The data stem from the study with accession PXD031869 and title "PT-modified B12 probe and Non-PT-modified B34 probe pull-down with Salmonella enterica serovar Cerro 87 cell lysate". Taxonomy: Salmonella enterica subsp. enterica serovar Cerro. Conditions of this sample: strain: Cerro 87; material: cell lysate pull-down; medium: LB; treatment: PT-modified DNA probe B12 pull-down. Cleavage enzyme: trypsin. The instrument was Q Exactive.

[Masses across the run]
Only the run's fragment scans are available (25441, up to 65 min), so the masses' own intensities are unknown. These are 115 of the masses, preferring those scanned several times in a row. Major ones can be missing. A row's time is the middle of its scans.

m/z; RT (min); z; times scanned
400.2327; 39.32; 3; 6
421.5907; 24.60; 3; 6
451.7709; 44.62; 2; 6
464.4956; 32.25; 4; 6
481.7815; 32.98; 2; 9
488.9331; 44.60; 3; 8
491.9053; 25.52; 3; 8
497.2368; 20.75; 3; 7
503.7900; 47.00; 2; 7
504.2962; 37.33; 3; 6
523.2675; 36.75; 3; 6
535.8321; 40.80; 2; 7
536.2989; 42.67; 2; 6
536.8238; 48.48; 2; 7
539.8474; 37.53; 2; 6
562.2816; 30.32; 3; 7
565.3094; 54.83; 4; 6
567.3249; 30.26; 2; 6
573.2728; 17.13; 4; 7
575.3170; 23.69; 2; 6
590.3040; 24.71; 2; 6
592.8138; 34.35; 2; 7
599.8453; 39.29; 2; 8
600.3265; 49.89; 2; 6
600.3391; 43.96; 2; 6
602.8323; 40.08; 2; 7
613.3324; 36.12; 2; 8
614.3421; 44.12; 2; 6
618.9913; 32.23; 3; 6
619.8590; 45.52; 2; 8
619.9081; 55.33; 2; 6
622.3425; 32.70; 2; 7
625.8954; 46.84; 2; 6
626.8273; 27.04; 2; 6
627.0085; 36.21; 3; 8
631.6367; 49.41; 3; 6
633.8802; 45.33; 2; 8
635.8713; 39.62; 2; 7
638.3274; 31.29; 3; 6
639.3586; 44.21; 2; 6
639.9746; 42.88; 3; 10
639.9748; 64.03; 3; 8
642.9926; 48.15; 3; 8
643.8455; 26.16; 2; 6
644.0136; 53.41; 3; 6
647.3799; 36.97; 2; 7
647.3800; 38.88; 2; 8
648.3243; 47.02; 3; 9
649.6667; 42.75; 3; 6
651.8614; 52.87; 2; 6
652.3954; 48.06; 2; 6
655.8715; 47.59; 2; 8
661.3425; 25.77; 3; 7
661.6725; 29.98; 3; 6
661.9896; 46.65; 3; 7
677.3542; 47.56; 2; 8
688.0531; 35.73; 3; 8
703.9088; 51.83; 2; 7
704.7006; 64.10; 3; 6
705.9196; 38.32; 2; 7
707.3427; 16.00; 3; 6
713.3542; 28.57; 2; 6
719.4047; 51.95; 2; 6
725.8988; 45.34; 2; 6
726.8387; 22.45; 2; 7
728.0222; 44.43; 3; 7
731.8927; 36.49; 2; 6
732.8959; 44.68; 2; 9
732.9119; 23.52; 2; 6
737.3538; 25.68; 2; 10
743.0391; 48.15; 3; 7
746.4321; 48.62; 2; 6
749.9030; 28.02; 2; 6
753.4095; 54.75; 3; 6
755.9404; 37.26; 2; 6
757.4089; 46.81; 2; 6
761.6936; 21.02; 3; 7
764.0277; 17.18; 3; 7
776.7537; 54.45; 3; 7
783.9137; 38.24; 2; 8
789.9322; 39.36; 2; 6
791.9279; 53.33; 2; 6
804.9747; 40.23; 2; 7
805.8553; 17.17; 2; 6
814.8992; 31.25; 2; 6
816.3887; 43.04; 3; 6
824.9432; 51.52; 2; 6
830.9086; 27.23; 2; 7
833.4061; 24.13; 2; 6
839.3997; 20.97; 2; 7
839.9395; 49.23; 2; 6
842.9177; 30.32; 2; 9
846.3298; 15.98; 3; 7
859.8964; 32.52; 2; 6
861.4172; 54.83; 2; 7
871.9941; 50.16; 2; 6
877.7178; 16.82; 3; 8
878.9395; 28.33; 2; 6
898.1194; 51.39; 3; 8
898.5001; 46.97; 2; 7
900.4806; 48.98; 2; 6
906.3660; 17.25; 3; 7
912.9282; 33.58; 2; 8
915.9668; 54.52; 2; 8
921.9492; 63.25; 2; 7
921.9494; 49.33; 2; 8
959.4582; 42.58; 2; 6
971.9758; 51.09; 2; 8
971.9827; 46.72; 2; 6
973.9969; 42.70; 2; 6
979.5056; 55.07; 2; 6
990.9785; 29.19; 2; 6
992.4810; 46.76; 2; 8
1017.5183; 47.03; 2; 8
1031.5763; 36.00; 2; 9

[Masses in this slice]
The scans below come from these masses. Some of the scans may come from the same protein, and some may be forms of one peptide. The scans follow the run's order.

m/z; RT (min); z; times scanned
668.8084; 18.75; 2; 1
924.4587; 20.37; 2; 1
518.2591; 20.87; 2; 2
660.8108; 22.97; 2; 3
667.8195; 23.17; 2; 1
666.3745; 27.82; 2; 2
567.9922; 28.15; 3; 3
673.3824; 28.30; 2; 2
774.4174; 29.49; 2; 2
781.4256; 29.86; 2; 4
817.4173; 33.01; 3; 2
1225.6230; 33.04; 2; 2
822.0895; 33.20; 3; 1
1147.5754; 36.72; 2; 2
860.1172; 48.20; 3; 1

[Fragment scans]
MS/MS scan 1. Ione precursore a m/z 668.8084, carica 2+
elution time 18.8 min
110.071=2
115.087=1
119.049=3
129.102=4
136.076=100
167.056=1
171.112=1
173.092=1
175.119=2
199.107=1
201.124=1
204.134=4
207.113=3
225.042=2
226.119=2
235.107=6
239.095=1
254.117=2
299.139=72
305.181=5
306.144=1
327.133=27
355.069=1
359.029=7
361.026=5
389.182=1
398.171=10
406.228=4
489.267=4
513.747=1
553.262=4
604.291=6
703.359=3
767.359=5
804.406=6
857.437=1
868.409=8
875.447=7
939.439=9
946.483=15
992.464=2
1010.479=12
Proposed peptide: YYAATVDM[Oxidation]TTGK (0.99)
Fragment annotation:
110.071=2 = unknown
115.087=1 = unknown
119.049=3 = unknown
129.102=4 = y1-H2O+
136.076=100 = Imm-Y
167.056=1 = unknown
171.112=1 = unknown
173.092=1 = internal AT
175.119=2 = unknown
199.107=1 = unknown
201.124=1 = internal TV
204.134=4 = y2+
207.113=3 = internal YA-CO
225.042=2 = unknown
226.119=2 = unknown
235.107=6 = internal YA
239.095=1 = unknown
254.117=2 = unknown
299.139=72 = a2+
305.181=5 = y3+
306.144=1 = internal YAA
327.133=27 = b2+
355.069=1 = unknown
359.029=7 = unknown
361.026=5 = unknown
389.182=1 = unknown
398.171=10 = b3+
406.228=4 = y4+
489.267=4 = y5-CH4SO+
513.747=1 = unknown
553.262=4 = y5+
604.291=6 = y6-CH4SO+
703.359=3 = y7-CH4SO+
767.359=5 = y7+
804.406=6 = y8-CH4SO+
857.437=1 = unknown
868.409=8 = y8+
875.447=7 = y9-CH4SO+
939.439=9 = y9+
946.483=15 = y10-CH4SO+
992.464=2 = y10-H2O+
1010.479=12 = y10+

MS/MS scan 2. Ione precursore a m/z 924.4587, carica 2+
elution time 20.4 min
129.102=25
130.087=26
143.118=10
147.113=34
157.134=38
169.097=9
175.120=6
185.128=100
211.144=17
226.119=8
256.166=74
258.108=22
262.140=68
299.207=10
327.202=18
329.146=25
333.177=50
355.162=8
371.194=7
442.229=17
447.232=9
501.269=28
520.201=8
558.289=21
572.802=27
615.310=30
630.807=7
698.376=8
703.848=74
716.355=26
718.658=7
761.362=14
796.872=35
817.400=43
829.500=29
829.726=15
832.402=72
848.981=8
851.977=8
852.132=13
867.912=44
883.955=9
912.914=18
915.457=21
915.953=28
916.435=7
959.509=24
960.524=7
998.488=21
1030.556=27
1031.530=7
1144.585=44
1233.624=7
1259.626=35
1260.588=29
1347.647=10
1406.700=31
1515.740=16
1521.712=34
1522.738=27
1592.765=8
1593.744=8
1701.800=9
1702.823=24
Proposed peptide: IAAADFDNAK[Methyl]TTGGPAADK (0.90)
Fragment annotation:
129.102=25 = y1-H2O+
130.087=26 = y1-NH3+
143.118=10 = unknown
147.113=34 = y1+
157.134=38 = a2+
169.097=9 = internal PA
175.120=6 = unknown
185.128=100 = b2+
211.144=17 = unknown
226.119=8 = internal GPA
256.166=74 = b3+
258.108=22 = internal AAD
262.140=68 = y2+
299.207=10 = a4+
327.202=18 = b4+
329.146=25 = internal AAAD
333.177=50 = y3+
355.162=8 = internal PAAD
371.194=7 = unknown
442.229=17 = b5+
447.232=9 = unknown
501.269=28 = y5+
520.201=8 = unknown
558.289=21 = y6+
572.802=27 = y12++
615.310=30 = y7+
630.807=7 = unknown
698.376=8 = unknown
703.848=74 = y14++
716.355=26 = y8+
718.658=7 = unknown
761.362=14 = y15++
796.872=35 = y16++
817.400=43 = y9+
829.500=29 = unknown
829.726=15 = unknown
832.402=72 = y17++
848.981=8 = unknown
851.977=8 = unknown
852.132=13 = unknown
867.912=44 = y18++
883.955=9 = unknown
912.914=18 = unknown
915.457=21 = precursor-H2O++
915.953=28 = precursor-NH3++
916.435=7 = unknown
959.509=24 = y10+
960.524=7 = unknown
998.488=21 = unknown
1030.556=27 = y11+
1031.530=7 = b10+
1144.585=44 = y12+
1233.624=7 = b12+
1259.626=35 = y13+
1260.588=29 = unknown
1347.647=10 = b14+
1406.700=31 = y14+
1515.740=16 = b16+
1521.712=34 = y15+
1522.738=27 = unknown
1592.765=8 = y16+
1593.744=8 = unknown
1701.800=9 = b18+
1702.823=24 = unknown

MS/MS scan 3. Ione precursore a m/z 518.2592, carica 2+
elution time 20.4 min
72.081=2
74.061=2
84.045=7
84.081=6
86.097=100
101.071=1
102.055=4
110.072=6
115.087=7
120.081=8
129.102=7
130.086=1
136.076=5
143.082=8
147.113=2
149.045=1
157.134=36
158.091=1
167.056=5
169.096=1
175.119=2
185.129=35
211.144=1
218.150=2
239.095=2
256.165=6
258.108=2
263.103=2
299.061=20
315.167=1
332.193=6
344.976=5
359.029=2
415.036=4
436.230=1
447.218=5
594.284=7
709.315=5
Against scan 2, this peptide measures about 812.40 Da lighter. Recurring here: scan 2's b2+, b3+ and y1+. Shifted by that mass: scan 2's y11+ to 218.150 (y2+ here), y12+ to 332.193 (y3+ here), y13+ to 447.218 (y4+ here), y15+ to 709.315 (y6+ here).
Proposed peptide: IAAADFDNAK (0.99)
Fragment annotation:
72.081=2 = unknown
74.061=2 = unknown
84.045=7 = unknown
84.081=6 = Imm-K-NH3
86.097=100 = Imm-L/I
101.071=1 = unknown
102.055=4 = unknown
110.072=6 = unknown
115.087=7 = internal AA-CO
120.081=8 = Imm-F
129.102=7 = y1-H2O+
130.086=1 = y1-NH3+
136.076=5 = unknown
143.082=8 = internal AA
147.113=2 = y1+
149.045=1 = unknown
157.134=36 = a2+
158.091=1 = unknown
167.056=5 = unknown
169.096=1 = unknown
175.119=2 = unknown
185.129=35 = b2+
211.144=1 = unknown
218.150=2 = y2+
239.095=2 = unknown
256.165=6 = b3+
258.108=2 = internal AAD
263.103=2 = internal DF
299.061=20 = unknown
315.167=1 = y3-NH3+
332.193=6 = y3+
344.976=5 = unknown
359.029=2 = unknown
415.036=4 = unknown
436.230=1 = unknown
447.218=5 = y4+
594.284=7 = y5+
709.315=5 = y6+

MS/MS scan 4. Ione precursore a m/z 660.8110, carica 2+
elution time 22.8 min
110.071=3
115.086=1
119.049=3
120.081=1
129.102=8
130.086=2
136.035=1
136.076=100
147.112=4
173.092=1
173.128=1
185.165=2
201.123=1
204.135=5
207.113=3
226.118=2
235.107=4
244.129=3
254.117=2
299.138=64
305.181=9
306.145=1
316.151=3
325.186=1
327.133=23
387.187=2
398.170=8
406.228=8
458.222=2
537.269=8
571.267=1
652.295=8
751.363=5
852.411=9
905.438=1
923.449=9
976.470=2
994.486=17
Compared with scan 1, the neutral mass is about 15.99 Da lighter. Shared peaks include that scan's b2+, b3+, y2+, y3+ and y4+. Shifted by that mass: that scan's y5+ to 537.269, y7+ to 751.363, y8+ to 852.411, y9+ to 923.449, y10+ to 994.486.
Proposed peptide: YYAATVDMTTGK (0.99)
Fragment annotation:
110.071=3 = unknown
115.086=1 = unknown
119.049=3 = unknown
120.081=1 = unknown
129.102=8 = y1-H2O+
130.086=2 = y1-NH3+
136.035=1 = unknown
136.076=100 = Imm-Y
147.112=4 = y1+
173.092=1 = internal AT
173.128=1 = internal TV-CO
185.165=2 = unknown
201.123=1 = internal TV
204.135=5 = y2+
207.113=3 = internal YA-CO
226.118=2 = internal AAT-H2O
235.107=4 = internal YA
244.129=3 = internal AAT
254.117=2 = unknown
299.138=64 = a2+
305.181=9 = y3+
306.145=1 = internal YAA
316.151=3 = internal TVD
325.186=1 = unknown
327.133=23 = b2+
387.187=2 = internal ATVD
398.170=8 = b3+
406.228=8 = y4+
458.222=2 = unknown
537.269=8 = y5+
571.267=1 = unknown
652.295=8 = y6+
751.363=5 = y7+
852.411=9 = y8+
905.438=1 = y9-H2O+
923.449=9 = y9+
976.470=2 = y10-H2O+
994.486=17 = y10+

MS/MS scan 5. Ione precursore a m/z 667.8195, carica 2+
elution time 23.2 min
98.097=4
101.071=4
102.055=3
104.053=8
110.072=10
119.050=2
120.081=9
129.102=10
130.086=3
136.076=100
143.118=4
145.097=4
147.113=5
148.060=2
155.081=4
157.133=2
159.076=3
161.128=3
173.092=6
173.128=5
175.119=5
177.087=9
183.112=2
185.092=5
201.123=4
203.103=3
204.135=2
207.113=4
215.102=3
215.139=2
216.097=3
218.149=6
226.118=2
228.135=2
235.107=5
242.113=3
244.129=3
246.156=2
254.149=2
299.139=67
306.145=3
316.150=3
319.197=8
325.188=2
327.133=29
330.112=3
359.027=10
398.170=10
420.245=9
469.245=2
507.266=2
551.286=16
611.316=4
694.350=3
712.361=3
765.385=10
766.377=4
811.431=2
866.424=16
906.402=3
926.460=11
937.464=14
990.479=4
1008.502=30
Proposed peptide: unassigned

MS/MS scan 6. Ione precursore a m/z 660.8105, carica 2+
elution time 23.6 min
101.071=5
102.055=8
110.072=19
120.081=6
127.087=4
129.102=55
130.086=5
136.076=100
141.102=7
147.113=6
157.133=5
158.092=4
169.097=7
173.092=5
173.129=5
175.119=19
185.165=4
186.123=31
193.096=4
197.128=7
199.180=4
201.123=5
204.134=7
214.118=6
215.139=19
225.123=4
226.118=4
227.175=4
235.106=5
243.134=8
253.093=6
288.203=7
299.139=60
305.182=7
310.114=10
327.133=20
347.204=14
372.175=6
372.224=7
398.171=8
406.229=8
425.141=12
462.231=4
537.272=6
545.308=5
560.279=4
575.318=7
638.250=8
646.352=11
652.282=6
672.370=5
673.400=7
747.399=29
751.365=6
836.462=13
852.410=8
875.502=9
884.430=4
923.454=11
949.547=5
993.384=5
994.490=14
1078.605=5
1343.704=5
The same precursor as scan 4. Shared peaks include scan 4's y2+, y3+, y4+, y5+, y7+, y8+, y9+ and y10+.
Proposed peptide: YYAATVDMTTGK (0.99)
Fragment annotation:
101.071=5 = unknown
102.055=8 = unknown
110.072=19 = unknown
120.081=6 = unknown
127.087=4 = unknown
129.102=55 = y1-H2O+
130.086=5 = y1-NH3+
136.076=100 = Imm-Y
141.102=7 = unknown
147.113=6 = y1+
157.133=5 = unknown
158.092=4 = unknown
169.097=7 = unknown
173.092=5 = unknown
173.129=5 = unknown
175.119=19 = unknown
185.165=4 = unknown
186.123=31 = y2-H2O+
193.096=4 = unknown
197.128=7 = unknown
199.180=4 = unknown
201.123=5 = unknown
204.134=7 = y2+
214.118=6 = unknown
215.139=19 = unknown
225.123=4 = unknown
226.118=4 = unknown
227.175=4 = unknown
235.106=5 = unknown
243.134=8 = unknown
253.093=6 = unknown
288.203=7 = unknown
299.139=60 = a2+
305.182=7 = y3+
310.114=10 = unknown
327.133=20 = b2+
347.204=14 = unknown
372.175=6 = unknown
372.224=7 = unknown
398.171=8 = b3+
406.229=8 = y4+
425.141=12 = unknown
462.231=4 = y9++
537.272=6 = y5+
545.308=5 = unknown
560.279=4 = unknown
575.318=7 = unknown
638.250=8 = unknown
646.352=11 = unknown
652.282=6 = unknown
672.370=5 = unknown
673.400=7 = unknown
747.399=29 = unknown
751.365=6 = y7+
836.462=13 = unknown
852.410=8 = y8+
875.502=9 = unknown
884.430=4 = unknown
923.454=11 = y9+
949.547=5 = unknown
993.384=5 = unknown
994.490=14 = y10+
1078.605=5 = unknown
1343.704=5 = unknown
Likely interfering peptide: NVDGHDPEEIKTAIDTAR, 3+, precursor 660.99. Ions: y1+ 175.119, b2+ 214.118, y3+ 347.204, y5+ 575.318, b6+ 638.250, y6+ 646.352, y7+ 747.399

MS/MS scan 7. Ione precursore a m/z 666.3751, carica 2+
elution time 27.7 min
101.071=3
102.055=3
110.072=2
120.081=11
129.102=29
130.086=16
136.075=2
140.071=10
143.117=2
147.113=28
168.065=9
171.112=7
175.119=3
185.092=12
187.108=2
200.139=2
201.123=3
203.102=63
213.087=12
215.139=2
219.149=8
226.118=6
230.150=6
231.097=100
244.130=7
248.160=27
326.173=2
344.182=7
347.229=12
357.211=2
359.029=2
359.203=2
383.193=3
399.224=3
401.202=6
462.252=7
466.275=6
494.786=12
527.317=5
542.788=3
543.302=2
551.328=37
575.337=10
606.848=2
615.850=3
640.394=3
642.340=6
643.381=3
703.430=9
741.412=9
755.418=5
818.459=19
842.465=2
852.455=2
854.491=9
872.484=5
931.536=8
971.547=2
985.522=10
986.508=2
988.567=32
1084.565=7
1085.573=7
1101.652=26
Proposed peptide: TELGLDKLDVTK (0.99)
Fragment annotation:
101.071=3 = unknown
102.055=3 = Imm-E
110.072=2 = unknown
120.081=11 = unknown
129.102=29 = y1-H2O+
130.086=16 = y1-NH3+
136.075=2 = unknown
140.071=10 = unknown
143.117=2 = internal LG-CO
147.113=28 = y1+
168.065=9 = unknown
171.112=7 = internal LG
175.119=3 = unknown
185.092=12 = unknown
187.108=2 = unknown
200.139=2 = unknown
201.123=3 = internal VT
203.102=63 = a2+
213.087=12 = b2-H2O+
215.139=2 = unknown
219.149=8 = unknown
226.118=6 = unknown
230.150=6 = y2-H2O+
231.097=100 = b2+
244.130=7 = internal DK
248.160=27 = y2+
326.173=2 = b3-H2O+
344.182=7 = b3+
347.229=12 = y3+
357.211=2 = internal LDK
359.029=2 = unknown
359.203=2 = unknown
383.193=3 = b4-H2O+
399.224=3 = internal LGLD
401.202=6 = b4+
462.252=7 = y4+
466.275=6 = y8++
494.786=12 = y9++
527.317=5 = unknown
542.788=3 = unknown
543.302=2 = unknown
551.328=37 = y10++
575.337=10 = y5+
606.848=2 = y11-H2O++
615.850=3 = y11++
640.394=3 = unknown
642.340=6 = unknown
643.381=3 = unknown
703.430=9 = y6+
741.412=9 = unknown
755.418=5 = unknown
818.459=19 = y7+
842.465=2 = unknown
852.455=2 = unknown
854.491=9 = unknown
872.484=5 = unknown
931.536=8 = y8+
971.547=2 = y9-NH3+
985.522=10 = b9+
986.508=2 = unknown
988.567=32 = y9+
1084.565=7 = unknown
1085.573=7 = unknown
1101.652=26 = y10+

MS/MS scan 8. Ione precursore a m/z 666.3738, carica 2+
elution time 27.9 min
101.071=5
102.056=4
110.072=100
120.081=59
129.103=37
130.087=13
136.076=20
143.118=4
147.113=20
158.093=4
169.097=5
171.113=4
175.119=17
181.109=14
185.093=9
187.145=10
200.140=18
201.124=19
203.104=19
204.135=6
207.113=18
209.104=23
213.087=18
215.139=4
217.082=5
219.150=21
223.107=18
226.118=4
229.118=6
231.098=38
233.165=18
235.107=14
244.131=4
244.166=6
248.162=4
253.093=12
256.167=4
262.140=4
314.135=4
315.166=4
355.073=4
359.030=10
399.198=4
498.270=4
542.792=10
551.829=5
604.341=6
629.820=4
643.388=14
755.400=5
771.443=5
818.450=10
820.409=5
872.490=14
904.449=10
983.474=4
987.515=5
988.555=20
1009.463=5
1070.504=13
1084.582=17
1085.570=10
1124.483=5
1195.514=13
Same precursor as scan 7 and at about the same time. Shared peaks include scan 7's b2+, y1+, y2+, y7+ and y9+.
Proposed peptide: TELGLDKLDVTK (0.90)
Fragment annotation:
101.071=5 = unknown
102.056=4 = Imm-E
110.072=100 = unknown
120.081=59 = unknown
129.103=37 = y1-H2O+
130.087=13 = y1-NH3+
136.076=20 = unknown
143.118=4 = unknown
147.113=20 = y1+
158.093=4 = unknown
169.097=5 = unknown
171.113=4 = unknown
175.119=17 = unknown
181.109=14 = unknown
185.093=9 = unknown
187.145=10 = unknown
200.140=18 = unknown
201.124=19 = unknown
203.104=19 = a2+
204.135=6 = unknown
207.113=18 = unknown
209.104=23 = unknown
213.087=18 = b2-H2O+
215.139=4 = unknown
217.082=5 = unknown
219.150=21 = unknown
223.107=18 = unknown
226.118=4 = unknown
229.118=6 = unknown
231.098=38 = b2+
233.165=18 = unknown
235.107=14 = unknown
244.131=4 = unknown
244.166=6 = unknown
248.162=4 = y2+
253.093=12 = unknown
256.167=4 = unknown
262.140=4 = unknown
314.135=4 = unknown
315.166=4 = unknown
355.073=4 = unknown
359.030=10 = unknown
399.198=4 = unknown
498.270=4 = unknown
542.792=10 = b10++
551.829=5 = unknown
604.341=6 = unknown
629.820=4 = unknown
643.388=14 = unknown
755.400=5 = unknown
771.443=5 = unknown
818.450=10 = y7+
820.409=5 = unknown
872.490=14 = unknown
904.449=10 = unknown
983.474=4 = unknown
987.515=5 = unknown
988.555=20 = y9+
1009.463=5 = unknown
1070.504=13 = unknown
1084.582=17 = b10+
1085.570=10 = unknown
1124.483=5 = unknown
1195.514=13 = unknown

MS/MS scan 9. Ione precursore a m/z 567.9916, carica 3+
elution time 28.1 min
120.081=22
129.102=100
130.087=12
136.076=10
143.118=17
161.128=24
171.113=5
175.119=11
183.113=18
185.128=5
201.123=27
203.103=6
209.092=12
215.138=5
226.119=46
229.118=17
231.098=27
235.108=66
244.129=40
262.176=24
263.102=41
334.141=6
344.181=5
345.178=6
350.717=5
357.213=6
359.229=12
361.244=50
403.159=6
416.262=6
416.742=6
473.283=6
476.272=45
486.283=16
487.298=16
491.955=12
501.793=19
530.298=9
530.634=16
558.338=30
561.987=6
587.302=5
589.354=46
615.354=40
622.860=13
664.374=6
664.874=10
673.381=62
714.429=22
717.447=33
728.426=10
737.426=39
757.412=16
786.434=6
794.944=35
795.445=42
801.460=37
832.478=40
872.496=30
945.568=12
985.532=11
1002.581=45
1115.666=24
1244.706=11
Proposed peptide: no reliable match

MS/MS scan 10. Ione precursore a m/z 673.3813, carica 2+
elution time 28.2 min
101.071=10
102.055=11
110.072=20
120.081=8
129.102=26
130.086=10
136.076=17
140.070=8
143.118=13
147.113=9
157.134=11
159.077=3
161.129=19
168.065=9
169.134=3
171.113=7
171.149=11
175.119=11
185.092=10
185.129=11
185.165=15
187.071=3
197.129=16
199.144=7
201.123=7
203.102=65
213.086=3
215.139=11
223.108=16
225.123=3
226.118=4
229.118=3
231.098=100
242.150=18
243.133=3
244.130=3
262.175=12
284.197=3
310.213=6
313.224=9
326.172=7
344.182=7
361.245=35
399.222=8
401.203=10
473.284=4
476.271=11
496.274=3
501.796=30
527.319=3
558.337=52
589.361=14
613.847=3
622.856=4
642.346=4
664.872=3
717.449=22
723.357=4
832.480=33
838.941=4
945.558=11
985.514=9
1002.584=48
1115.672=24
Proposed peptide: not identified

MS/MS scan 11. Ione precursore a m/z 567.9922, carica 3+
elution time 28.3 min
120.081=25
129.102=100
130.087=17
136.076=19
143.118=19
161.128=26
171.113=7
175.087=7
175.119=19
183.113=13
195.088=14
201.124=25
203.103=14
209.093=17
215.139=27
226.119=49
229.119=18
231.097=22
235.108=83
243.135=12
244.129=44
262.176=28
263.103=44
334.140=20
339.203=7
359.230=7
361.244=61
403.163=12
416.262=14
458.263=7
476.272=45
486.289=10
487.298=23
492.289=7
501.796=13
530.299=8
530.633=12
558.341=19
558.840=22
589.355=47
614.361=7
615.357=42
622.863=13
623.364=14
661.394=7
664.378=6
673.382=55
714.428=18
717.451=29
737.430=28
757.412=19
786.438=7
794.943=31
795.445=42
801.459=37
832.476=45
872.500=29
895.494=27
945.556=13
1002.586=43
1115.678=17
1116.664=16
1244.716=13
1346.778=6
Proposed peptide: unidentified

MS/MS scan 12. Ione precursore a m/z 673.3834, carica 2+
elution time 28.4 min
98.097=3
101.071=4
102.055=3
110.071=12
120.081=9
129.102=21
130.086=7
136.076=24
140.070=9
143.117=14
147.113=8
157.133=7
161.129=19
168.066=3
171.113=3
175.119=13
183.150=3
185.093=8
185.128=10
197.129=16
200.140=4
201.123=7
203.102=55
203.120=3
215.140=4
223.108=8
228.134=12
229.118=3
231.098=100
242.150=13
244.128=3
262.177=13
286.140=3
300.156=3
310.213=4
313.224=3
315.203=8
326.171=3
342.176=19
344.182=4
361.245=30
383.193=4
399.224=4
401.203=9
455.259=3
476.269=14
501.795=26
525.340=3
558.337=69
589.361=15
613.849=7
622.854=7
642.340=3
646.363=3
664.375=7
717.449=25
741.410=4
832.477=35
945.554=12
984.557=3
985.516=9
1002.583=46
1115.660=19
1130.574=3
Proposed peptide: unassigned

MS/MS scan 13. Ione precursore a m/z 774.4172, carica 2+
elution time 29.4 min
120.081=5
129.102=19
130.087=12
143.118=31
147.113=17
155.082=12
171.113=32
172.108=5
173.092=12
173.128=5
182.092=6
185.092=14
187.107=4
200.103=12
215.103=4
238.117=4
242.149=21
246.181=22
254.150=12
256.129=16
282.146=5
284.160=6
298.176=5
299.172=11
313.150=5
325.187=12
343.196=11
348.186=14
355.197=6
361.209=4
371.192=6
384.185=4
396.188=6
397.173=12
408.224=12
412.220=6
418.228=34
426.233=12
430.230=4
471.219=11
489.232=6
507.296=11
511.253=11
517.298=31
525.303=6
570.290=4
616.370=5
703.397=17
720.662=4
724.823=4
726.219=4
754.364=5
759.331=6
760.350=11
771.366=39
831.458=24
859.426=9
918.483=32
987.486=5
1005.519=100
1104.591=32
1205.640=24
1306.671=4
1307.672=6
Proposed peptide: GIATTVSSGASVVGDVK (0.99)
Fragment annotation:
120.081=5 = unknown
129.102=19 = y1-H2O+
130.087=12 = y1-NH3+
143.118=31 = a2+
147.113=17 = y1+
155.082=12 = internal AT-H2O
171.113=32 = b2+
172.108=5 = unknown
173.092=12 = internal AT
173.128=5 = unknown
182.092=6 = unknown
185.092=14 = unknown
187.107=4 = internal VS
200.103=12 = unknown
215.103=4 = internal DV
238.117=4 = unknown
242.149=21 = b3+
246.181=22 = y2+
254.150=12 = unknown
256.129=16 = unknown
282.146=5 = unknown
284.160=6 = unknown
298.176=5 = unknown
299.172=11 = unknown
313.150=5 = unknown
325.187=12 = b4-H2O+
343.196=11 = b4+
348.186=14 = unknown
355.197=6 = unknown
361.209=4 = y3+
371.192=6 = internal VVGD
384.185=4 = unknown
396.188=6 = unknown
397.173=12 = unknown
408.224=12 = unknown
412.220=6 = unknown
418.228=34 = y4+
426.233=12 = b5-H2O+
430.230=4 = unknown
471.219=11 = unknown
489.232=6 = unknown
507.296=11 = unknown
511.253=11 = unknown
517.298=31 = y5+
525.303=6 = b6-H2O+
570.290=4 = unknown
616.370=5 = y6+
703.397=17 = y7+
720.662=4 = unknown
724.823=4 = unknown
726.219=4 = unknown
754.364=5 = unknown
759.331=6 = unknown
760.350=11 = unknown
771.366=39 = unknown
831.458=24 = y9+
859.426=9 = unknown
918.483=32 = y10+
987.486=5 = unknown
1005.519=100 = y11+
1104.591=32 = y12+
1205.640=24 = y13+
1306.671=4 = y14+
1307.672=6 = y14+ iso1
Likely interfering peptide: QAVDFTDPYYSNK, 2+, precursor 774.35. Ions: b2+ 200.103, b3+ 299.172, y3+ 348.186, y4+ 511.253, y6+ 771.366

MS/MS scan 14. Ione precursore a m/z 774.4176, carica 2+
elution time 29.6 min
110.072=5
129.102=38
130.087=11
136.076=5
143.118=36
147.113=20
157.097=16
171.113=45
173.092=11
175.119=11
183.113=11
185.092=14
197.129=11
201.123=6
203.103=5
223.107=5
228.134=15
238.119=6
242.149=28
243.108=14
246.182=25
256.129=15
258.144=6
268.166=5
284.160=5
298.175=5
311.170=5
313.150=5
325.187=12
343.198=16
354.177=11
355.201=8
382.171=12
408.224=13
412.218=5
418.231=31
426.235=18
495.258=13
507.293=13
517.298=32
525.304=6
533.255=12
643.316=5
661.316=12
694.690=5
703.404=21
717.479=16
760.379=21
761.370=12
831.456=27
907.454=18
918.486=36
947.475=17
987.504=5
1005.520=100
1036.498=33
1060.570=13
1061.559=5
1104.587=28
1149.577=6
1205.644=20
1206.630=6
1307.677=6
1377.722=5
Same precursor as scan 13 and at about the same time. Recurring here: that scan's y4+, y5+, y7+, y9+, y10+, y11+, y12+ and y13+.
Proposed peptide: GIATTVSSGASVVGDVK (0.99)
Fragment annotation:
110.072=5 = unknown
129.102=38 = y1-H2O+
130.087=11 = y1-NH3+
136.076=5 = unknown
143.118=36 = a2+
147.113=20 = y1+
157.097=16 = unknown
171.113=45 = b2+
173.092=11 = internal AT
175.119=11 = unknown
183.113=11 = internal TV-H2O
185.092=14 = internal TT-H2O
197.129=11 = unknown
201.123=6 = internal TV
203.103=5 = internal TT
223.107=5 = unknown
228.134=15 = unknown
238.119=6 = unknown
242.149=28 = b3+
243.108=14 = unknown
246.182=25 = y2+
256.129=15 = unknown
258.144=6 = internal ASV
268.166=5 = unknown
284.160=5 = unknown
298.175=5 = unknown
311.170=5 = unknown
313.150=5 = unknown
325.187=12 = b4-H2O+
343.198=16 = b4+
354.177=11 = unknown
355.201=8 = unknown
382.171=12 = unknown
408.224=13 = unknown
412.218=5 = unknown
418.231=31 = y4+
426.235=18 = b5-H2O+
495.258=13 = unknown
507.293=13 = unknown
517.298=32 = y5+
525.304=6 = b6-H2O+
533.255=12 = unknown
643.316=5 = unknown
661.316=12 = unknown
694.690=5 = unknown
703.404=21 = y7+
717.479=16 = unknown
760.379=21 = unknown
761.370=12 = unknown
831.456=27 = y9+
907.454=18 = unknown
918.486=36 = y10+
947.475=17 = unknown
987.504=5 = y11-H2O+
1005.520=100 = y11+
1036.498=33 = unknown
1060.570=13 = unknown
1061.559=5 = unknown
1104.587=28 = y12+
1149.577=6 = unknown
1205.644=20 = y13+
1206.630=6 = unknown
1307.677=6 = unknown
1377.722=5 = y15+
Likely interfering peptide: GVAGNIEFVQADAEK, 2+, precursor 774.39. Ions: b2+ 157.097, b3+ 228.134, y5+ 533.255, y6+ 661.316, y7+ 760.379, y8+ 907.454, y9+ 1036.498, y10+ 1149.577

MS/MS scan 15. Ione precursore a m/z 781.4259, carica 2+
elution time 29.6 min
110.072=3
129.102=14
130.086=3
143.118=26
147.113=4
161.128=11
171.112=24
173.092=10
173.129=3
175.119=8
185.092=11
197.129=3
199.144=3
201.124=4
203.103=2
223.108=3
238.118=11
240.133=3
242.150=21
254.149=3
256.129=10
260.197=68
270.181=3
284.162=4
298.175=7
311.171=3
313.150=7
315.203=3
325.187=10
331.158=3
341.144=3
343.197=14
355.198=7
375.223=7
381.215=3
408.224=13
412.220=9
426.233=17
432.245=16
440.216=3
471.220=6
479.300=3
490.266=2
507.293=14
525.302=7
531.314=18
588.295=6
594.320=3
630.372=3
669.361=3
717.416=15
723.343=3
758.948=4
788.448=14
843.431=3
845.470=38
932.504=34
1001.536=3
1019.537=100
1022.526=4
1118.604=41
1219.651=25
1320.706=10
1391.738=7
Proposed peptide: no confident match

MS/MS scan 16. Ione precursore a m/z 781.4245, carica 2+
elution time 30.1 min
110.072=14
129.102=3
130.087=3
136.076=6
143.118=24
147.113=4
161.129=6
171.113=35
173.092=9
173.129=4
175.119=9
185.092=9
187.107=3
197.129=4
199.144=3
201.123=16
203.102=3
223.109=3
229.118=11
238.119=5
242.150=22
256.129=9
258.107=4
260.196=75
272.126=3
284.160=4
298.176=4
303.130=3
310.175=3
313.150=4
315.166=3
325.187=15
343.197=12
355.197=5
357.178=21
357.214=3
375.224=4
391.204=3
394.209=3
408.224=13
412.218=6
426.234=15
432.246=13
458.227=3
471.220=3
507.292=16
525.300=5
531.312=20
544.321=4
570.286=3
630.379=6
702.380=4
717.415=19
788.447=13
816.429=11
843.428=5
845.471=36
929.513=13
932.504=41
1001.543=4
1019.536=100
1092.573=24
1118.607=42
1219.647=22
Proposed peptide: not identified

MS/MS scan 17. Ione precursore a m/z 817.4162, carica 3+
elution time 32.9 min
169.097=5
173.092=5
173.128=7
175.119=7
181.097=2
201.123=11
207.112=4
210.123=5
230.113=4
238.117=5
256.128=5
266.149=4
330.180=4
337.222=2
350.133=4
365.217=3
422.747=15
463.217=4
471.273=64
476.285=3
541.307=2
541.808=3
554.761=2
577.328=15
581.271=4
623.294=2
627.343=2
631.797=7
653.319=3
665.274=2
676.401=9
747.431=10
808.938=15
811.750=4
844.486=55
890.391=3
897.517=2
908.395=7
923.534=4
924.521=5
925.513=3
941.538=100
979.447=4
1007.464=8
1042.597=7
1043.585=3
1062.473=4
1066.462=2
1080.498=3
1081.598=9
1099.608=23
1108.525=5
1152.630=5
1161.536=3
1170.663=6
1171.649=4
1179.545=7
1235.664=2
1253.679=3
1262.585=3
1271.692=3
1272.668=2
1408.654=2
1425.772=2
Proposed peptide: ISFDSDKDVTATAGTPPAVTTLSR (0.99)
Fragment annotation:
169.097=5 = internal PA
173.092=5 = internal TA
173.128=7 = a2+
175.119=7 = y1+
181.097=2 = unknown
201.123=11 = b2+
207.112=4 = unknown
210.123=5 = unknown
230.113=4 = internal TAG
238.117=5 = internal GTP-H2O
256.128=5 = internal GTP
266.149=4 = internal PPA
330.180=4 = b3-H2O+
337.222=2 = unknown
350.133=4 = internal SFD
365.217=3 = y7-H2O++
422.747=15 = y8++
463.217=4 = b4+
471.273=64 = y9++
476.285=3 = y4+
541.307=2 = y11-H2O++
541.808=3 = unknown
554.761=2 = b10++
577.328=15 = y5+
581.271=4 = b11-H2O++
623.294=2 = unknown
627.343=2 = y13-H2O++
631.797=7 = b12-H2O++
653.319=3 = unknown
665.274=2 = b6+
676.401=9 = y6+
747.431=10 = y7+
808.938=15 = unknown
811.750=4 = precursor-NH3+++
844.486=55 = y8+
890.391=3 = b8-H2O+
897.517=2 = unknown
908.395=7 = b8+
923.534=4 = y9-H2O+
924.521=5 = y9-NH3+
925.513=3 = unknown
941.538=100 = y9+
979.447=4 = unknown
1007.464=8 = b9+
1042.597=7 = y10+
1043.585=3 = unknown
1062.473=4 = unknown
1066.462=2 = unknown
1080.498=3 = unknown
1081.598=9 = y11-H2O+
1099.608=23 = y11+
1108.525=5 = b10+
1152.630=5 = y12-H2O+
1161.536=3 = b11-H2O+
1170.663=6 = unknown
1171.649=4 = unknown
1179.545=7 = b11+
1235.664=2 = unknown
1253.679=3 = y13-H2O+
1262.585=3 = b12-H2O+
1271.692=3 = y13+
1272.668=2 = unknown
1408.654=2 = b14+
1425.772=2 = y15-H2O+

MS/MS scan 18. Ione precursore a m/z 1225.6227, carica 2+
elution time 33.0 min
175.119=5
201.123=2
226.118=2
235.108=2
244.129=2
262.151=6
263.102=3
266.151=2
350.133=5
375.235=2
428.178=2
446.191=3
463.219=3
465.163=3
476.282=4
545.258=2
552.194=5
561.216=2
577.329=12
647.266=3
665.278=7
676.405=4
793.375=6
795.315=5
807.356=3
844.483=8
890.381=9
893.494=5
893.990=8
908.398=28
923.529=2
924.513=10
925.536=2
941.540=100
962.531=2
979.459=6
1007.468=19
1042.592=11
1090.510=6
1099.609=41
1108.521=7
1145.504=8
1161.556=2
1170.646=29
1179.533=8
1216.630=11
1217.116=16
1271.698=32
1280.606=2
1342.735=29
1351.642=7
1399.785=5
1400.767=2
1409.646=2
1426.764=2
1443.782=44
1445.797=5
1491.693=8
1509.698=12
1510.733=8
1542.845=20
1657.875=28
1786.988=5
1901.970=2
Same neutral mass as scan 17, at another charge and at about the same time. Shared peaks include that scan's y4+, y5+, y6+, y8+, y9+, y10+, y11+ and y13+.
Proposed peptide: ISFDSDKDVTATAGTPPAVTTLSR (0.99)
Fragment annotation:
175.119=5 = y1+
201.123=2 = b2+
226.118=2 = unknown
235.108=2 = internal SF
244.129=2 = internal DK
262.151=6 = y2+
263.102=3 = internal FD
266.151=2 = internal PPA
350.133=5 = internal SFD
375.235=2 = y3+
428.178=2 = unknown
446.191=3 = internal DSDK
463.219=3 = b4+
465.163=3 = internal FDSD
476.282=4 = y4+
545.258=2 = unknown
552.194=5 = unknown
561.216=2 = unknown
577.329=12 = y5+
647.266=3 = b6-H2O+
665.278=7 = b6+
676.405=4 = y6+
793.375=6 = b7+
795.315=5 = unknown
807.356=3 = unknown
844.483=8 = y8+
890.381=9 = b8-H2O+
893.494=5 = y18++
893.990=8 = y18++ iso1
908.398=28 = b8+
923.529=2 = y9-H2O+
924.513=10 = y9-NH3+
925.536=2 = unknown
941.540=100 = y9+
962.531=2 = unknown
979.459=6 = unknown
1007.468=19 = b9+
1042.592=11 = y10+
1090.510=6 = b10-H2O+
1099.609=41 = y11+
1108.521=7 = b10+
1145.504=8 = unknown
1161.556=2 = b11-H2O+
1170.646=29 = y12+
1179.533=8 = unknown
1216.630=11 = precursor-H2O++
1217.116=16 = precursor-NH3++
1271.698=32 = y13+
1280.606=2 = b12+
1342.735=29 = y14+
1351.642=7 = b13+
1399.785=5 = unknown
1400.767=2 = unknown
1409.646=2 = unknown
1426.764=2 = y15-NH3+
1443.782=44 = y15+
1445.797=5 = unknown
1491.693=8 = b15-H2O+
1509.698=12 = b15+
1510.733=8 = unknown
1542.845=20 = y16+
1657.875=28 = y17+
1786.988=5 = unknown
1901.970=2 = unknown

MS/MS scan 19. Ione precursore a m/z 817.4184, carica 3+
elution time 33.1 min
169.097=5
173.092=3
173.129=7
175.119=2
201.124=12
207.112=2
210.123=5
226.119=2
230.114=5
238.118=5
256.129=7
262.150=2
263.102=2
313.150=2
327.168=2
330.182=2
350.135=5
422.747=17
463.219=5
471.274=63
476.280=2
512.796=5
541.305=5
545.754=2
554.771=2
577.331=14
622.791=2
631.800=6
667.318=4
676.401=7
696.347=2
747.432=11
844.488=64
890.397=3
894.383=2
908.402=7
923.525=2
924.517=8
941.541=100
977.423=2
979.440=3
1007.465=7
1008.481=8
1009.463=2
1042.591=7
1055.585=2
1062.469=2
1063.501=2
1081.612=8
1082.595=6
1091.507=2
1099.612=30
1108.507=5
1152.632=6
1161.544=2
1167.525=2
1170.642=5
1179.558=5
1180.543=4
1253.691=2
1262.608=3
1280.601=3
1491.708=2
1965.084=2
The same neutral mass as scan 18, at another charge and at about the same time. The peaks in common include scan 18's y4+, y5+, y6+, y8+, y9+, y10+, y11+ and y12+.
Proposed peptide: ISFDSDKDVTATAGTPPAVTTLSR (0.99)
Fragment annotation:
169.097=5 = internal PA
173.092=3 = internal TA
173.129=7 = a2+
175.119=2 = y1+
201.124=12 = b2+
207.112=2 = unknown
210.123=5 = unknown
226.119=2 = unknown
230.114=5 = internal TAG
238.118=5 = internal GTP-H2O
256.129=7 = internal GTP
262.150=2 = y2+
263.102=2 = internal FD
313.150=2 = unknown
327.168=2 = internal AGTP
330.182=2 = b3-H2O+
350.135=5 = internal SFD
422.747=17 = y8++
463.219=5 = b4+
471.274=63 = y9++
476.280=2 = y4+
512.796=5 = y10-H2O++
541.305=5 = y11-H2O++
545.754=2 = b10-H2O++
554.771=2 = unknown
577.331=14 = y5+
622.791=2 = unknown
631.800=6 = b12-H2O++
667.318=4 = b13-H2O++
676.401=7 = y6+
696.347=2 = unknown
747.432=11 = y7+
844.488=64 = y8+
890.397=3 = b8-H2O+
894.383=2 = unknown
908.402=7 = b8+
923.525=2 = y9-H2O+
924.517=8 = y9-NH3+
941.541=100 = y9+
977.423=2 = unknown
979.440=3 = unknown
1007.465=7 = b9+
1008.481=8 = unknown
1009.463=2 = unknown
1042.591=7 = y10+
1055.585=2 = unknown
1062.469=2 = unknown
1063.501=2 = unknown
1081.612=8 = y11-H2O+
1082.595=6 = y11-NH3+
1091.507=2 = unknown
1099.612=30 = y11+
1108.507=5 = b10+
1152.632=6 = y12-H2O+
1161.544=2 = b11-H2O+
1167.525=2 = unknown
1170.642=5 = y12+
1179.558=5 = b11+
1180.543=4 = unknown
1253.691=2 = y13-H2O+
1262.608=3 = b12-H2O+
1280.601=3 = b12+
1491.708=2 = b15-H2O+
1965.084=2 = unknown

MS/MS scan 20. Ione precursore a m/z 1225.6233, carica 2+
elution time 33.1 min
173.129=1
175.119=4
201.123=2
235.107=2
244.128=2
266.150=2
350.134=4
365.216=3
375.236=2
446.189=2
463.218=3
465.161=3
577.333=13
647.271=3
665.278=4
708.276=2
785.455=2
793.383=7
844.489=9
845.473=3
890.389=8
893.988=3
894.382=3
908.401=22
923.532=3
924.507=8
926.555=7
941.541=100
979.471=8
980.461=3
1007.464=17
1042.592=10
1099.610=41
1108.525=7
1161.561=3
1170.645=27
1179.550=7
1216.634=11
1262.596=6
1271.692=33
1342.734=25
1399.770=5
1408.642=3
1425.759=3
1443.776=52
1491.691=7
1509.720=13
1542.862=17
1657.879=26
Same precursor as scan 18 and at about the same time. Recurring here: that scan's y10+, y11+, y12+, y13+, y14+, y15+, y16+ and y17+.
Proposed peptide: ISFDSDKDVTATAGTPPAVTTLSR (0.99)
Fragment annotation:
173.129=1 = a2+
175.119=4 = y1+
201.123=2 = b2+
235.107=2 = internal SF
244.128=2 = internal DK
266.150=2 = internal PPA
350.134=4 = internal SFD
365.216=3 = internal PPAV
375.236=2 = y3+
446.189=2 = internal DSDK
463.218=3 = b4+
465.161=3 = internal FDSD
577.333=13 = y5+
647.271=3 = b6-H2O+
665.278=4 = b6+
708.276=2 = unknown
785.455=2 = unknown
793.383=7 = b7+
844.489=9 = y8+
845.473=3 = unknown
890.389=8 = b8-H2O+
893.988=3 = unknown
894.382=3 = unknown
908.401=22 = b8+
923.532=3 = y9-H2O+
924.507=8 = y9-NH3+
926.555=7 = unknown
941.541=100 = y9+
979.471=8 = b20-NH3++
980.461=3 = unknown
1007.464=17 = b9+
1042.592=10 = y10+
1099.610=41 = y11+
1108.525=7 = b10+
1161.561=3 = unknown
1170.645=27 = y12+
1179.550=7 = b11+
1216.634=11 = precursor-H2O++
1262.596=6 = b12-H2O+
1271.692=33 = y13+
1342.734=25 = y14+
1399.770=5 = unknown
1408.642=3 = b14+
1425.759=3 = y15-H2O+
1443.776=52 = y15+
1491.691=7 = b15-H2O+
1509.720=13 = b15+
1542.862=17 = y16+
1657.879=26 = y17+

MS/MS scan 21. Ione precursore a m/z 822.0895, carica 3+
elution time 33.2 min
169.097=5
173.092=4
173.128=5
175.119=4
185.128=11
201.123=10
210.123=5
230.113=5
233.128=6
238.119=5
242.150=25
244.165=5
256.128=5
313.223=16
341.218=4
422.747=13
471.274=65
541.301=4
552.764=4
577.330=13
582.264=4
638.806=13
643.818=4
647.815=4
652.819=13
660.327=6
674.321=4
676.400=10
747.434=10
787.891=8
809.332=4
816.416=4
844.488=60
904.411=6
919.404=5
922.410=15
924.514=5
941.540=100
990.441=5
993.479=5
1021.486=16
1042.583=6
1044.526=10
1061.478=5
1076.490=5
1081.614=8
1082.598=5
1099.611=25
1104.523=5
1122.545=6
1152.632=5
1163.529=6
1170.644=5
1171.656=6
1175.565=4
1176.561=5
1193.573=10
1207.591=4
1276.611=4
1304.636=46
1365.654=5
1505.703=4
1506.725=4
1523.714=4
Proposed peptide: none found

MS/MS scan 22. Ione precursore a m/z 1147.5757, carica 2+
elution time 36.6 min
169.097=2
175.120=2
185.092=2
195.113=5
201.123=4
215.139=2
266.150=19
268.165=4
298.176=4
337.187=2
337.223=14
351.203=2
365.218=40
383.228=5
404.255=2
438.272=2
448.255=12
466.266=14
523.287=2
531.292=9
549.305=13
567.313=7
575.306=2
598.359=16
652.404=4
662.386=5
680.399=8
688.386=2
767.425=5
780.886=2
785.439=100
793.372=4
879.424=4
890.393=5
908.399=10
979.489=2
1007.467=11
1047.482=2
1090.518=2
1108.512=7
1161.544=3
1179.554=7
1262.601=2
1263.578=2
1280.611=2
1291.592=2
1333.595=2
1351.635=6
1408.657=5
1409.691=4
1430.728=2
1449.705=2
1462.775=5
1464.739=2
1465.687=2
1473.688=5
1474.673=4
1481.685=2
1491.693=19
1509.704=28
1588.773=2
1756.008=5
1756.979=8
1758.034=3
Compared with scan 17, this peptide measures about 156.09 Da lighter. Shared peaks include scan 17's b2+, b8+, b9+, b10+, b11+ and b14+. Shifted by that mass: scan 17's y8+ to 688.386 (y7+ here), y9+ to 785.439 (y8+ here).
Proposed peptide: ISFDSDKDVTATAGTPPAVTTLS (0.99)
Fragment annotation:
169.097=2 = internal PA
175.120=2 = unknown
185.092=2 = unknown
195.113=5 = internal PP
201.123=4 = b2+
215.139=2 = internal TL
266.150=19 = internal PPA
268.165=4 = internal PAV
298.176=4 = unknown
337.187=2 = unknown
337.223=14 = unknown
351.203=2 = unknown
365.218=40 = internal PPAV
383.228=5 = unknown
404.255=2 = unknown
438.272=2 = unknown
448.255=12 = unknown
466.266=14 = internal PPAVT
523.287=2 = unknown
531.292=9 = unknown
549.305=13 = unknown
567.313=7 = internal PPAVTT
575.306=2 = unknown
598.359=16 = unknown
652.404=4 = unknown
662.386=5 = unknown
680.399=8 = unknown
688.386=2 = y7+
767.425=5 = y8-H2O+
780.886=2 = unknown
785.439=100 = y8+
793.372=4 = b7+
879.424=4 = unknown
890.393=5 = b8-H2O+
908.399=10 = b8+
979.489=2 = unknown
1007.467=11 = b9+
1047.482=2 = unknown
1090.518=2 = unknown
1108.512=7 = b10+
1161.544=3 = b11-H2O+
1179.554=7 = b11+
1262.601=2 = unknown
1263.578=2 = b12-NH3+
1280.611=2 = unknown
1291.592=2 = unknown
1333.595=2 = unknown
1351.635=6 = b13+
1408.657=5 = b14+
1409.691=4 = unknown
1430.728=2 = unknown
1449.705=2 = unknown
1462.775=5 = unknown
1464.739=2 = unknown
1465.687=2 = unknown
1473.688=5 = unknown
1474.673=4 = unknown
1481.685=2 = unknown
1491.693=19 = b15-H2O+
1509.704=28 = b15+
1588.773=2 = unknown
1756.008=5 = unknown
1756.979=8 = unknown
1758.034=3 = unknown

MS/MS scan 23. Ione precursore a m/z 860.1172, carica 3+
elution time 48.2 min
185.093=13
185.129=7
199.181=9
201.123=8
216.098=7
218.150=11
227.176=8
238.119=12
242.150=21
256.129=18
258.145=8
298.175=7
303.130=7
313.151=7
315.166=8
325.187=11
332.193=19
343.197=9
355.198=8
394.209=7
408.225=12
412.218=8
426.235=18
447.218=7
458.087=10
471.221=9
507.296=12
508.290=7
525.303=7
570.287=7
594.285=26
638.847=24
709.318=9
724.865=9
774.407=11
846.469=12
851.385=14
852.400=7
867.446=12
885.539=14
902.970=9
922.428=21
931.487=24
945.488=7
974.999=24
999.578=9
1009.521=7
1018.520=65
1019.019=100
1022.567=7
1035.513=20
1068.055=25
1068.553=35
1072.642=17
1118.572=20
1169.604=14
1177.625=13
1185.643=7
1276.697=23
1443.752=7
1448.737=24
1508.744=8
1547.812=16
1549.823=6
Relative to scan 14, this peptide measures about 1030.51 Da heavier. Recurring here: scan 14's b3+ and b4+. Moved by the same mass: scan 14's y1+ to 1177.625 (y11+ here), y2+ to 1276.697 (y12+ here), y4+ to 1448.737 (y14+ here), y5+ to 1547.812 (y15+ here).
Proposed peptide: GIATTVSSGASVVGDVK[Methyl]IAAADFDNAK (0.90)
Fragment annotation:
185.093=13 = unknown
185.129=7 = internal IA
199.181=9 = unknown
201.123=8 = y2-NH3+
216.098=7 = internal SGA
218.150=11 = y2+
227.176=8 = unknown
238.119=12 = unknown
242.150=21 = b3+
256.129=18 = unknown
258.145=8 = internal ASV
298.175=7 = unknown
303.130=7 = internal SSGA
313.151=7 = unknown
315.166=8 = y3-NH3+
325.187=11 = b4-H2O+
332.193=19 = y3+
343.197=9 = b4+
355.198=8 = unknown
394.209=7 = unknown
408.225=12 = unknown
412.218=8 = unknown
426.235=18 = b5-H2O+
447.218=7 = y4+
458.087=10 = unknown
471.221=9 = unknown
507.296=12 = unknown
508.290=7 = unknown
525.303=7 = b6-H2O+
570.287=7 = unknown
594.285=26 = y5+
638.847=24 = y12++
709.318=9 = y6+
724.865=9 = y14++
774.407=11 = b9+
846.469=12 = unknown
851.385=14 = y8+
852.400=7 = unknown
867.446=12 = y17++
885.539=14 = unknown
902.970=9 = y18++
922.428=21 = y9+
931.487=24 = y19++
945.488=7 = unknown
974.999=24 = y20++
999.578=9 = unknown
1009.521=7 = y21-H2O++
1018.520=65 = y21++
1019.019=100 = y21++ iso1
1022.567=7 = unknown
1035.513=20 = y10+
1068.055=25 = y22++
1068.553=35 = y22++ iso1
1072.642=17 = unknown
1118.572=20 = y23++
1169.604=14 = b14-H2O+
1177.625=13 = y11+
1185.643=7 = unknown
1276.697=23 = y12+
1443.752=7 = unknown
1448.737=24 = y14+
1508.744=8 = unknown
1547.812=16 = y15+
1549.823=6 = unknown

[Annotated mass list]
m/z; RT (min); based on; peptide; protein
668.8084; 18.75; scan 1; YYAATVDM[Oxidation]TTGK; Flagellin (A0A3V7NAT7)
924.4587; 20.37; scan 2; IAAADFDNAK[Methyl]TTGGPAADK; Flagellin (A0A3V7NAT7)
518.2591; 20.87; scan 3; IAAADFDNAK; Flagellin (A0A3V7NAT7)
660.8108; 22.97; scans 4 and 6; YYAATVDMTTGK; Flagellin (A0A3V7NAT7)
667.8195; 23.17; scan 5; unknown; -
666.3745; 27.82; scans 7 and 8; TELGLDKLDVTK; Flagellin (A0A3V7NAT7)
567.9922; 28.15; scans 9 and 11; unknown; -
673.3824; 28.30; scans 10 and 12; unknown; -
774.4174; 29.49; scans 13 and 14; GIATTVSSGASVVGDVK; Flagellin (A0A3V7NAT7)
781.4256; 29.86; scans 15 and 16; unknown; -
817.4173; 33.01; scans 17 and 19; ISFDSDKDVTATAGTPPAVTTLSR; Flagellin (A0A3V7NAT7)
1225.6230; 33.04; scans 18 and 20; ISFDSDKDVTATAGTPPAVTTLSR; Flagellin (A0A3V7NAT7)
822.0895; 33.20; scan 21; unknown; -
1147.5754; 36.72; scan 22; ISFDSDKDVTATAGTPPAVTTLS; Flagellin (A0A3V7NAT7)
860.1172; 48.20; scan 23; GIATTVSSGASVVGDVK[Methyl]IAAADFDNAK; Flagellin (A0A3V7NAT7)

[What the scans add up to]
- Scans 1, 2, 3, 4, 6, 7, 8, 13, 14, 17, 18, 19, 20, 22 and 23: 8 peptides of Flagellin (A8D33_19445, A0A3V7NAT7). These scans cover residues 166-213 and 235-270 of its 422 residues.